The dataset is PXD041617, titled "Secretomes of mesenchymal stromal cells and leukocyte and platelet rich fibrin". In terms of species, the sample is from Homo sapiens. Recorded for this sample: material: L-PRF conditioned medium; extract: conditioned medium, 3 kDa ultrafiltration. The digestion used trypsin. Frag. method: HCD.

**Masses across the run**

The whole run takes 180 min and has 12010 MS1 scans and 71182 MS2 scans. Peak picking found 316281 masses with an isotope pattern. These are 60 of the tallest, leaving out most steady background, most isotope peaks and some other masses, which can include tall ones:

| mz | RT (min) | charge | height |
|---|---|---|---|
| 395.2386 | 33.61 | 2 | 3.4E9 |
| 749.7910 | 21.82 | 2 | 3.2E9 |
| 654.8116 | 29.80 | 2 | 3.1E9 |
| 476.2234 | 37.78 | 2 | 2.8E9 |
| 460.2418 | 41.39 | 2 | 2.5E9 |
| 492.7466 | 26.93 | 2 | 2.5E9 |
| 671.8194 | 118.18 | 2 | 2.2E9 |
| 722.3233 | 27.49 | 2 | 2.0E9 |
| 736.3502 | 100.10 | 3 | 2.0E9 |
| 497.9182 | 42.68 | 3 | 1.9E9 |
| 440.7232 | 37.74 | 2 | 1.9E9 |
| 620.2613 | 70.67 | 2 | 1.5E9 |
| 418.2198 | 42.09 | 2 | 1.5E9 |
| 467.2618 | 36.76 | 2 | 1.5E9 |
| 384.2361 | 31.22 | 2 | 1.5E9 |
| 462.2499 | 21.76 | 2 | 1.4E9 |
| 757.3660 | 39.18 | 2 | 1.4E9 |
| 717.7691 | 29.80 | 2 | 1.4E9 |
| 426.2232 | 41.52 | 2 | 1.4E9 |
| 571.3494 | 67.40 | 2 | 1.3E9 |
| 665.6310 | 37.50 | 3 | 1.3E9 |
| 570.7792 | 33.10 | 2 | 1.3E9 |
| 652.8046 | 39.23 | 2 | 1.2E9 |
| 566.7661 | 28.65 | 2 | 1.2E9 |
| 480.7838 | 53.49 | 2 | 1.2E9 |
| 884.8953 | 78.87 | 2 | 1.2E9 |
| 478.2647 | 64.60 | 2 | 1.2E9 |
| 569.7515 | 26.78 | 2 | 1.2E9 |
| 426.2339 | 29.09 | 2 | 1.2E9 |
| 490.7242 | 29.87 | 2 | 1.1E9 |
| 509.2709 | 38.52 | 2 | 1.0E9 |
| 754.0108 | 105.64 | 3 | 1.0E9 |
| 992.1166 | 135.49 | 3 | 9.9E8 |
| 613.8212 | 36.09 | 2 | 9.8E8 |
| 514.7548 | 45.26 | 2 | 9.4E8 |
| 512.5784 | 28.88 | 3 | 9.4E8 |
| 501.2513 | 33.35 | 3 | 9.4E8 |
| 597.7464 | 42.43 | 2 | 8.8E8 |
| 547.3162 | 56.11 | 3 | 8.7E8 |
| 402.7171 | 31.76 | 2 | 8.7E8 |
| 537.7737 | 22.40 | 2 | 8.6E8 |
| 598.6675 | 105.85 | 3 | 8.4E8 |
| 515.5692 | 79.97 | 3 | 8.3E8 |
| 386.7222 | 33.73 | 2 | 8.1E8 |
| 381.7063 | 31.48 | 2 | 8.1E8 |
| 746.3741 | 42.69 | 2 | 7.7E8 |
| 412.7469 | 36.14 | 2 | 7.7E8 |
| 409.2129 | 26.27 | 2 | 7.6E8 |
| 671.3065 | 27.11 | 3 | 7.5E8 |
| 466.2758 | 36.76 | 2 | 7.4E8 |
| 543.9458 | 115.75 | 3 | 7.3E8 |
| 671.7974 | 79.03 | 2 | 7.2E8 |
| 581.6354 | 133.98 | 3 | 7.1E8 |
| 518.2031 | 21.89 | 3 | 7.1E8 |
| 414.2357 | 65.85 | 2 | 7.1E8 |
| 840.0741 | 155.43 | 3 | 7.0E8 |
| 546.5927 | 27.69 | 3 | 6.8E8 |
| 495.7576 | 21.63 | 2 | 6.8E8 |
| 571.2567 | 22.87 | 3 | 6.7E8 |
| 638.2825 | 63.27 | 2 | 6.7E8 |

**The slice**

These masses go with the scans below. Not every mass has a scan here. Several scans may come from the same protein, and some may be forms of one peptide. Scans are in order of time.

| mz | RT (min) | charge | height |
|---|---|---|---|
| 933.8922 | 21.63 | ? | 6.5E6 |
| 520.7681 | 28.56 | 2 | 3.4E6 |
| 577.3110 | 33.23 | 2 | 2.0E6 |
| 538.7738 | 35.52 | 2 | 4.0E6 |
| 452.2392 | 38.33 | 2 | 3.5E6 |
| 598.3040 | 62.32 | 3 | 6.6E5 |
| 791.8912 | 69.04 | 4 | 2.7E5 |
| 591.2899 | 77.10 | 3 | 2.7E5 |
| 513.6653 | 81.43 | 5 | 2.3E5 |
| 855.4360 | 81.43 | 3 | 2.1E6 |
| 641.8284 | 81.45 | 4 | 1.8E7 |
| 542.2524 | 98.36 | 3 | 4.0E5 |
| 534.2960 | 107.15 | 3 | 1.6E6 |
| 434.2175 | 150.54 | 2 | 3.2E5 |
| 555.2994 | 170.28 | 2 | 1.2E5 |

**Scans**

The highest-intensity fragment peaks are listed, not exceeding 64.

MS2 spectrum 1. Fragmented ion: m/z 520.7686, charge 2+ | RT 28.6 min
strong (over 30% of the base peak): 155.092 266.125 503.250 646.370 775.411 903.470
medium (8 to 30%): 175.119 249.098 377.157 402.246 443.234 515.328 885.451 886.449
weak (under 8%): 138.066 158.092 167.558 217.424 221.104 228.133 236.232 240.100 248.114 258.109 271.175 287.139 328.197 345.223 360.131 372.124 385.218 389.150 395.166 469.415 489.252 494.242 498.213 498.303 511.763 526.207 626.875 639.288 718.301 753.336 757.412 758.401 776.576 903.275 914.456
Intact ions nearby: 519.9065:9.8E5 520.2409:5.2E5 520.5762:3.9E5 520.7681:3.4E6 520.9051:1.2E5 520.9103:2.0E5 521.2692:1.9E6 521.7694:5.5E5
Fragment ions: y1+ (175.119) | y3+ (345.223) | y4+ (402.246) | y5+ (515.328) | y6+ (646.370) | y7+ (775.411) | y8+ (903.470) | b2+ (266.125) | b3+ (395.166) | b4+ (526.207) | b5+ (639.288) | b7+ (753.336) | y1-NH3+ (158.092) | y2-NH3+ (271.175) | y3-NH3+ (328.197) | y4-NH3+ (385.218) | y5-NH3+ (498.303) | y8-H2O+ (885.451) | y8-NH3+ (886.449) | y8-H2O++ (443.234) | b2-H2O+ (248.114) | b2-NH3+ (249.098) | b3-H2O+ (377.157) | a4+ (498.213) | precursor-H2O++ (511.763) | int(IGG) (228.133) | int(QE) (258.109) | int(QEM) (389.150)
Peptide matches:
* HQEMIGGLR, 99%
Source protein: Complement C3 (C3, P01024)

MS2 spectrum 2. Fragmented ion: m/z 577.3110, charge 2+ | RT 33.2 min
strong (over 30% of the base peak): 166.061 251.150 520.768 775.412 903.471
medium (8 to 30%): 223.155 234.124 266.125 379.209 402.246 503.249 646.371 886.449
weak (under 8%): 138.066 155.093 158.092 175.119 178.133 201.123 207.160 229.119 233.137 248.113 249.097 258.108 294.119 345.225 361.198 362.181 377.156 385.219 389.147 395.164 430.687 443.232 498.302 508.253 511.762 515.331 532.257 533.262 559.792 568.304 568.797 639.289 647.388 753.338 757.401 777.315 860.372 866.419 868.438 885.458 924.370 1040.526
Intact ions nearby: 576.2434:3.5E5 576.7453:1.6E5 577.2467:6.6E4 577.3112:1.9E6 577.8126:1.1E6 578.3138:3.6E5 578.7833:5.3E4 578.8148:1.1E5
Compared with scan 1, this peptide measures about 113.08 Da heavier. The peaks in common include that scan's y1+, y3+, y4+, y5+, y6+, y7+ and y8+. Moved by the same mass: that scan's b2+ to 379.209 (b3+ here), b3+ to 508.253 (b4+ here), b4+ to 639.289 (b5+ here), b7+ to 866.419 (b8+ here).
Fragment ions: y1+ (175.119) | y3+ (345.225) | y4+ (402.246) | y5+ (515.331) | y6+ (646.371) | y7+ (775.412) | y8+ (903.471) | y9+ (1040.526) | y9++ (520.768) | b2+ (251.150) | b3+ (379.209) | b4+ (508.253) | b5+ (639.289) | b8+ (866.419) | y1-NH3+ (158.092) | y4-NH3+ (385.219) | y5-NH3+ (498.302) | y7-H2O+ (757.401) | y8-H2O+ (885.458) | y8-NH3+ (886.449) | y8-H2O++ (443.232) | y9-H2O++ (511.762) | b2-H2O+ (233.137) | b3-H2O+ (361.198) | b3-NH3+ (362.181) | a2+ (223.155) | precursor-H2O++ (568.304) | precursor-NH3++ (568.797) | int(QE) (258.108) | int(HQ) (266.125) | int(HQE-H2O) (377.156) | int(QEM) (389.147) | int(HQE) (395.164)
Peptide matches:
* IHQEMIGGLR, 99%
Source protein: Complement C3 (C3, P01024)

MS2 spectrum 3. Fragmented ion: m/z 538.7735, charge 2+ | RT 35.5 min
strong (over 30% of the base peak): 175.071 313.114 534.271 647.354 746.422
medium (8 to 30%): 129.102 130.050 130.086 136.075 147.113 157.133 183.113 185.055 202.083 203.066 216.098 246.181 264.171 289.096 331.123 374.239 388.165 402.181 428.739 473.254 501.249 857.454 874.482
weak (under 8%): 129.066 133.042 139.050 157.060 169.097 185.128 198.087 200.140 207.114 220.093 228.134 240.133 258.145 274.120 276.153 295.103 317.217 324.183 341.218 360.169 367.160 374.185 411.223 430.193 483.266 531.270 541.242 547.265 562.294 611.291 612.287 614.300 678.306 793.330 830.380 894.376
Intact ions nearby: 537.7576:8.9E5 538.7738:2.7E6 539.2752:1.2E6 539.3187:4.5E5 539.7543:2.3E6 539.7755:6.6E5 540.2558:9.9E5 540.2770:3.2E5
Fragment ions: y1+ (147.113) | y2+ (246.181) | y3+ (317.217) | y4+ (374.239) | y5+ (534.271) | y6+ (647.354) | y6++ (324.183) | y7+ (746.422) | y8+ (874.482) | b2+ (203.066) | b3+ (331.123) | b4+ (430.193) | y1-H2O+ (129.102) | y1-NH3+ (130.086) | y8-NH3+ (857.454) | b2-H2O+ (185.055) | b3-H2O+ (313.114) | a2+ (175.071) | int(GA) (129.066) | int(SQ-H2O) (198.087) | int(QV-CO) (200.140) | int(SQ) (216.098) | int(QV) (228.134) | int(LC[+57.0215]) (274.120) | int(C[+57.0215]GA) (289.096) | int(QVL) (341.218) | int(C[+57.0215]GAV) (388.165) | int(LC[+57.0215]GA) (402.181) | int(QVLC[+57.0215]) (501.249) | imm. C(cam) (133.042)
Peptide matches:
* DSQVLC[+57.0215]GAVK, 99%
Source protein: Complement C3 (C3, P01024)

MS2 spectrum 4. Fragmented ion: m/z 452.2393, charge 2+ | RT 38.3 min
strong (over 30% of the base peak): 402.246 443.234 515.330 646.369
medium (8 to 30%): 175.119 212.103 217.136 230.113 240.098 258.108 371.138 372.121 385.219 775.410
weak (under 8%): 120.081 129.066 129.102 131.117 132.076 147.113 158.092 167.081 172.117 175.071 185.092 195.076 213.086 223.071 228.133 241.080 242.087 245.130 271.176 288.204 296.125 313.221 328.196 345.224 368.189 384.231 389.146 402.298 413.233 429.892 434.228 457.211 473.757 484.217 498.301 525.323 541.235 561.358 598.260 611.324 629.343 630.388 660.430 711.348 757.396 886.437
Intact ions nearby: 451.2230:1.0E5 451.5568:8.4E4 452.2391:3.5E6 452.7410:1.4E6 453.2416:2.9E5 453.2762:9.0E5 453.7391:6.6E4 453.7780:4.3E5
Compared with scan 1, this peptide measures about 137.06 Da lighter. Recurring here: that scan's y1+, y3+, y4+, y5+, y6+ and y7+. Moved by the same mass: that scan's b3+ to 258.108 (b2+ here), b4+ to 389.146 (b3+ here).
Fragment ions: y1+ (175.119) | y2+ (288.204) | y3+ (345.224) | y4+ (402.246) | y5+ (515.330) | y6+ (646.369) | y7+ (775.410) | b2+ (258.108) | b3+ (389.146) | y1-NH3+ (158.092) | y2-NH3+ (271.176) | y3-NH3+ (328.196) | y4-NH3+ (385.219) | y5-NH3+ (498.301) | y6-NH3+ (629.343) | y7-H2O+ (757.396) | b2-H2O+ (240.098) | b2-NH3+ (241.080) | b3-H2O+ (371.138) | b3-NH3+ (372.121) | b4-H2O+ (484.217) | b6-H2O+ (598.260) | b7-H2O+ (711.348) | a2+ (230.113) | precursor-H2O++ (443.234) | int(MI-CO) (217.136) | int(IGG) (228.133) | int(MI) (245.130)
Peptide matches:
* QEMIGGLR, 99%
Source protein: Complement C3 (C3, P01024)

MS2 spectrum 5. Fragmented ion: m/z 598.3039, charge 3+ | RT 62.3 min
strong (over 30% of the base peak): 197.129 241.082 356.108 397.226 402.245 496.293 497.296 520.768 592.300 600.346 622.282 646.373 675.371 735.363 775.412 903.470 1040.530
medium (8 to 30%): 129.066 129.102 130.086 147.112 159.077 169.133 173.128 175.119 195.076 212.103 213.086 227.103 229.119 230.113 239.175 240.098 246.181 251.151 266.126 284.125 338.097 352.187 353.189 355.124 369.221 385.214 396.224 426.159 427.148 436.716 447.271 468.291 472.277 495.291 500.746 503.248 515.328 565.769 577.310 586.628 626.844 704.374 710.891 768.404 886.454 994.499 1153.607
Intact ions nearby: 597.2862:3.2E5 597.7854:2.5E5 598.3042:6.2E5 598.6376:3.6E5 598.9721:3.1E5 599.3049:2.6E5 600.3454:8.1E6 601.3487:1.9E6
Compared with scan 2, the neutral mass is about 639.28 Da heavier. Shared peaks include scan 2's y1+, y4+, y5+, y6+, y7+, y8+, y9+ and y9++.
Fragment ions: y1+ (175.119) | y4+ (402.245) | y5+ (515.328) | y6+ (646.373) | y7+ (775.412) | y8+ (903.470) | y9+ (1040.530) | y9++ (520.768) | y10+ (1153.607) | y10++ (577.310) | y11++ (626.844) | y12++ (675.371) | y13++ (710.891) | y14++ (768.404) | b2-H2O+ (240.098) | b2-NH3+ (241.082) | b3-H2O+ (355.124) | b3-NH3+ (356.108) | b4-H2O+ (426.159) | b4-NH3+ (427.148) | b6-H2O+ (622.282) | b7-H2O+ (735.363) | b8-H2O++ (436.716) | b9-H2O++ (500.746) | a2+ (230.113) | precursor-H2O+++ (592.300) | int(PV-CO) (169.133) | int(PV) (197.129) | int(IH) (251.151) | int(HQ) (266.126) | int(DAP) (284.125) | int(PVIH) (447.271) | int(PVIHQE) (704.374)
Peptide matches:
* QEDAPVIHQEMIGGLR, 99%
Source protein: Complement C3 (C3, P01024)

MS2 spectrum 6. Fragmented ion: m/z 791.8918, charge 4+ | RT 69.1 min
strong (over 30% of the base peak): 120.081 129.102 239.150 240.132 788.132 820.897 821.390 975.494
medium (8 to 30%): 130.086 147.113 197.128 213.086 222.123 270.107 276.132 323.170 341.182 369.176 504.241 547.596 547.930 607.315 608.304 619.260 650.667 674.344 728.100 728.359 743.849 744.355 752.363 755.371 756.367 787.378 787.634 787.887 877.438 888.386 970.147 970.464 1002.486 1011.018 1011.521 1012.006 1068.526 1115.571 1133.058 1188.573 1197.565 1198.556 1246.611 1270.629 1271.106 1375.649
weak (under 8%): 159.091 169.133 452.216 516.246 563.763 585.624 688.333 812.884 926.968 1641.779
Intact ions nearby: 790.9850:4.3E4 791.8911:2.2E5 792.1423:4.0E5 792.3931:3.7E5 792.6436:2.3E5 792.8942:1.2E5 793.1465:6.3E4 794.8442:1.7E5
Fragment ions: y1+ (147.113) | y4+ (504.241) | y5+ (619.260) | y9+ (1002.486) | y10+ (1115.571) | y11+ (1246.611) | y12+ (1375.649) | y12++ (688.333) | y13++ (752.363) | y14++ (820.897) | y14+++ (547.596) | y15++ (877.438) | y16++ (926.968) | y17++ (975.494) | y17+++ (650.667) | y18++ (1011.018) | y18+++ (674.344) | y19++ (1068.526) | y20++ (1133.058) | y22++ (1270.629) | y26+++ (970.147) | y1-H2O+ (129.102) | y1-NH3+ (130.086) | y13-NH3++ (743.849) | y21-NH3++ (1188.573) | b2-H2O+ (239.150) | b2-NH3+ (240.132) | b2-H2O++ (120.081) | b4-NH3+ (452.216) | b6-H2O+ (607.315) | b6-NH3+ (608.304) | b7-NH3+ (755.371) | b10-H2O++ (563.763) | b11-H2O+ (1197.565) | b11-NH3+ (1198.556) | precursor-H2O++++ (787.378) | precursor-NH3++++ (787.634) | int(PV-CO) (169.133) | int(PV) (197.128) | int(PD) (213.086) | int(PDG) (270.107) | int(FQ) (276.132) | int(KPD) (341.182) | int(PDGV) (369.176) | int(PDGVF) (516.246) | y14+++ M+1 (547.930) | y13-NH3++ M+1 (744.355) | precursor-NH3++++ M+1 (787.887) | precursor-NH3++++ M+2 (788.132) | y18++ M+1 (1011.521)
Peptide matches:
* QKPDGVFQEDAPVIHQEMIGGLRN[+0.9840]NNEK, 75%
* QKPDGVFQEDAPVIHQEMIGGLRNN[+0.9840]NEK, 15%
* QKPDGVFQEDAPVIHQEMIGGLRNNN[+0.9840]EK, 5%
The fragments leave the site open.
Source protein: Complement C3 (C3, P01024)

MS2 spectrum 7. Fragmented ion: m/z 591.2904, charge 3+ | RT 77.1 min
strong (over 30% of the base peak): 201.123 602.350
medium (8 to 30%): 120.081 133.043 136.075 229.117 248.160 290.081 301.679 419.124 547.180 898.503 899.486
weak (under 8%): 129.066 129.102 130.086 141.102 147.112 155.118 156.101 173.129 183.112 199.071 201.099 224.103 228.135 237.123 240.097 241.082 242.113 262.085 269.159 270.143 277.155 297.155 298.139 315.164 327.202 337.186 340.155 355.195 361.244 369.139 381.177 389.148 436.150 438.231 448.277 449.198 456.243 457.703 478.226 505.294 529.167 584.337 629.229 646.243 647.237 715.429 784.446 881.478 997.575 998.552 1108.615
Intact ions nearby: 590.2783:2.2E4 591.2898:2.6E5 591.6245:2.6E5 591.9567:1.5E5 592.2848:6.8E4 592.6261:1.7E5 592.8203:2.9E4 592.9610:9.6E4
Fragment ions: y1+ (147.112) | y2+ (248.160) | y3+ (361.244) | y4+ (448.277) | y5+ (505.294) | y6+ (602.350) | y6++ (301.679) | y7+ (715.429) | y8+ (784.446) | y9+ (898.503) | y10+ (997.575) | b2+ (229.117) | b3+ (389.148) | b5+ (647.237) | y1-H2O+ (129.102) | y1-NH3+ (130.086) | y6-H2O+ (584.337) | y9-NH3+ (881.478) | y11-NH3+ (1108.615) | b5-H2O+ (629.229) | a2+ (201.123) | int(S[-18.0106]L-CO) (155.118) | int(S[-18.0106]L) (183.112) | int(PGS-H2O) (224.103) | int(QV) (228.135) | int(PGS) (242.113) | int(C[+57.0215]E-CO) (262.085) | int(C[+57.0215]E) (290.081) | int(NS[-18.0106]L) (297.155) | int(S[-18.0106]LPG) (337.186) | int(LPGS) (355.195) | int(C[+57.0215]EE) (419.124) | int(PGSIT) (456.243) | int(C[+57.0215]EEQ) (547.180) | imm. C(cam) (133.043)
Peptide matches:
* DIC[+57.0215]EEQVNS[-18.0106]LPGSITK, 90%
Source protein: Complement C3 (C3, P01024)

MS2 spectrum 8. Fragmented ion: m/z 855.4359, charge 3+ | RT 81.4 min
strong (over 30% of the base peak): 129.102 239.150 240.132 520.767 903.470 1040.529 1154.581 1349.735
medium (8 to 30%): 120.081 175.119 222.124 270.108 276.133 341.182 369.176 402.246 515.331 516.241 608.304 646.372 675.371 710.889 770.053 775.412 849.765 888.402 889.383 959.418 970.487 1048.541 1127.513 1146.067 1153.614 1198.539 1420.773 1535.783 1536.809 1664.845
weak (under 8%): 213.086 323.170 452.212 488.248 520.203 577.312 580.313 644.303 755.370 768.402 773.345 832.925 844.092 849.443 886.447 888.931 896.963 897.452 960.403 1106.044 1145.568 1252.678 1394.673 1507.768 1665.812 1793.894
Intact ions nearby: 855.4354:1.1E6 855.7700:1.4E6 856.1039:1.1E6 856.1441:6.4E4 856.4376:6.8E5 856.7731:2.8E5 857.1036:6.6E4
Relative to scan 5, the neutral mass is about 771.40 Da heavier. Shared peaks include scan 5's y8+, y9+, y9++, y10+, y10++, y12++, y13++ and y14++.
Fragment ions: y1+ (175.119) | y4+ (402.246) | y5+ (515.331) | y6+ (646.372) | y7+ (775.412) | y8+ (903.470) | y9+ (1040.529) | y9++ (520.767) | y10+ (1153.614) | y10++ (577.312) | y11+ (1252.678) | y12+ (1349.735) | y12++ (675.371) | y13+ (1420.773) | y13++ (710.889) | y14+ (1535.783) | y14++ (768.402) | y15+ (1664.845) | y15++ (832.925) | y16++ (896.963) | y17++ (970.487) | y19++ (1048.541) | y20++ (1106.044) | y21++ (1154.581) | y21+++ (770.053) | y8-NH3+ (886.447) | y21-H2O++ (1145.568) | y21-NH3++ (1146.067) | b2-H2O+ (239.150) | b2-NH3+ (240.132) | b2-H2O++ (120.081) | b4-NH3+ (452.212) | b6-NH3+ (608.304) | b7-NH3+ (755.370) | b11-NH3+ (1198.539) | b13-NH3+ (1394.673) | precursor-NH3+++ (849.765) | int(PD) (213.086) | int(PDG) (270.108) | int(FQ) (276.133) | int(KPD) (341.182) | int(PDGV) (369.176) | int(PDGVF) (516.241) | int(FQED) (520.203) | int(PDGVFQ) (644.303)
Peptide matches:
* QKPDGVFQEDAPVIHQEMIGGLR, 99%
Source protein: Complement C3 (C3, P01024)

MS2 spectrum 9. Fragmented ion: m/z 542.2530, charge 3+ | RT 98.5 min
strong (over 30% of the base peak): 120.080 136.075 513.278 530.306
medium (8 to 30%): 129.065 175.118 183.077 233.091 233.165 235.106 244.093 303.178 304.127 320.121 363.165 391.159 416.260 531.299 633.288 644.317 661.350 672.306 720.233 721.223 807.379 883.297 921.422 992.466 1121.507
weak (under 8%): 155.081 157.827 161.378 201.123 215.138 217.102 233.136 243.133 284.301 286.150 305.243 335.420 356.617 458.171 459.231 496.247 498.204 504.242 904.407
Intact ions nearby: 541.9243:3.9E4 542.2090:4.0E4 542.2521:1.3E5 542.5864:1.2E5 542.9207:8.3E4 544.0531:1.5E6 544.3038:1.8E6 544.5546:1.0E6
Fragment ions: none
Peptide matches: unidentified

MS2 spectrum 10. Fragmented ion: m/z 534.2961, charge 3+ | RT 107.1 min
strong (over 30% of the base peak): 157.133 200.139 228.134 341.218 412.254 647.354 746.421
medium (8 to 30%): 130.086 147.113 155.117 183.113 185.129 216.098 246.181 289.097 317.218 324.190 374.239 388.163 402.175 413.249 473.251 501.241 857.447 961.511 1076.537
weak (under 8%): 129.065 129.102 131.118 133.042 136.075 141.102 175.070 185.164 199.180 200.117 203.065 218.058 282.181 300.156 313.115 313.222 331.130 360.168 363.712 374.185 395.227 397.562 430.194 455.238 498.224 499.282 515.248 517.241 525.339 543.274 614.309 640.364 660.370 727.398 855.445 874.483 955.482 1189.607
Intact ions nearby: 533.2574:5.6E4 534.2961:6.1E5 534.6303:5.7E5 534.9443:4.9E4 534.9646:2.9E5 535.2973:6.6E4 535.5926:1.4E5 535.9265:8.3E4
Against scan 3, this peptide measures about 524.33 Da heavier. Shared peaks include scan 3's y1+, y2+, y3+, y4+, y6+, y7+ and y8+. Shifted by that mass: scan 3's b2+ to 727.398 (b7+ here).
Fragment ions: y1+ (147.113) | y2+ (246.181) | y3+ (317.218) | y4+ (374.239) | y6+ (647.354) | y7+ (746.421) | y8+ (874.483) | y9+ (961.511) | y10+ (1076.537) | b2+ (228.134) | b3+ (341.218) | b4+ (412.254) | b5+ (525.339) | b6+ (640.364) | b7+ (727.398) | y1-H2O+ (129.102) | y1-NH3+ (130.086) | y5-NH3+ (517.241) | y8-NH3+ (857.447) | b3-NH3+ (324.190) | b4-NH3+ (395.227) | a2+ (200.139) | a3+ (313.222) | int(GA) (129.065) | int(IA-CO) (157.133) | int(DS-CO) (175.070) | int(IA) (185.129) | int(DS) (203.065) | int(SQ) (216.098) | int(C[+57.0215]G) (218.058) | int(C[+57.0215]GA) (289.097) | int(AID) (300.156) | int(C[+57.0215]GAV) (388.163) | int(DSQV) (430.194) | imm. C(cam) (133.042)
Peptide matches:
* NLIAIDSQVLC[+57.0215]GAVK, 99%
Source protein: Complement C3 (C3, P01024)

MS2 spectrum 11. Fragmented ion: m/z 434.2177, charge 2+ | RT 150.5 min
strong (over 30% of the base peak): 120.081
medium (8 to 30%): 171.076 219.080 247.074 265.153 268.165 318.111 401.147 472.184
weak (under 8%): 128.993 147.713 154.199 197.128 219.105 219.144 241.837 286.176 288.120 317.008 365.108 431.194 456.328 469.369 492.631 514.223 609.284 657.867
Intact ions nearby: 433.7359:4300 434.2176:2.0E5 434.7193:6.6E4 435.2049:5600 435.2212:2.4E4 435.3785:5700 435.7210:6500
Fragment ions: y2+ (265.153) | b2+ (247.074) | b3+ (318.111) | b4+ (431.194) | b5-H2O+ (514.223) | a2+ (219.080) | int(ALT-H2O) (268.165) | int(ALT) (286.176) | imm. F (120.081)
Peptide matches:
* DMALTAFV, 95%
Source protein: Complement C3 (C3, P01024)

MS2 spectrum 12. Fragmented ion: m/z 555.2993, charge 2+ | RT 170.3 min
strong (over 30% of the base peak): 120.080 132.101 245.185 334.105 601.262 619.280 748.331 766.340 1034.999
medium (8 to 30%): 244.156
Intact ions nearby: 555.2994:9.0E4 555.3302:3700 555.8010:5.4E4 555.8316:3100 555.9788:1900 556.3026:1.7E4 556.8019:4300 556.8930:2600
Fragment ions: y1+ (132.101) | y2+ (245.185) | b3+ (334.105) | b7+ (766.340) | b6-H2O+ (601.262) | b7-H2O+ (748.331) | imm. F (120.080)
Peptide matches:
* DM[+15.9949]ALTAFVLI, 99%
Source protein: Complement C3 (C3, P01024)

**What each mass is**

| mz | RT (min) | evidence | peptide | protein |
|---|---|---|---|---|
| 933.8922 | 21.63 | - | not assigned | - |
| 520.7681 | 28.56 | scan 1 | HQEMIGGLR | C3 |
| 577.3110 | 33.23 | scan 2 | IHQEMIGGLR | C3 |
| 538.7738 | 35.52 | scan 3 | DSQVLC[+57.0215]GAVK | C3 |
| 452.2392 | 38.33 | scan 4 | QEMIGGLR | C3 |
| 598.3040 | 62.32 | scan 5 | QEDAPVIHQEMIGGLR | C3 |
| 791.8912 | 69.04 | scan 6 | QKPDGVFQEDAPVIHQEMIGGLRN[+0.9840]NNEK (site uncertain) | C3 |
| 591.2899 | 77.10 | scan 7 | DIC[+57.0215]EEQVNS[-18.0106]LPGSITK | C3 |
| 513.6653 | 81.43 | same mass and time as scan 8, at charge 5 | QKPDGVFQEDAPVIHQEMIGGLR | C3 |
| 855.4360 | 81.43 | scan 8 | QKPDGVFQEDAPVIHQEMIGGLR | C3 |
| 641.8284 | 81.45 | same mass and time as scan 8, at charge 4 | QKPDGVFQEDAPVIHQEMIGGLR | C3 |
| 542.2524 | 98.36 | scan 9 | not assigned | - |
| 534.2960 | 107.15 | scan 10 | NLIAIDSQVLC[+57.0215]GAVK | C3 |
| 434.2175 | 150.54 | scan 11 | DMALTAFV | C3 |
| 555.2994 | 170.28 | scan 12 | DM[+15.9949]ALTAFVLI | C3 |

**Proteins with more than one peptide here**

- Scans 1, 2, 3, 4, 5, 6, 7, 8, 10, 11 and 12: 11 peptides of Complement C3 (C3, P01024). These scans cover residues 1091-1105, 1112-1149 and 1156-1171 of its 1663 residues.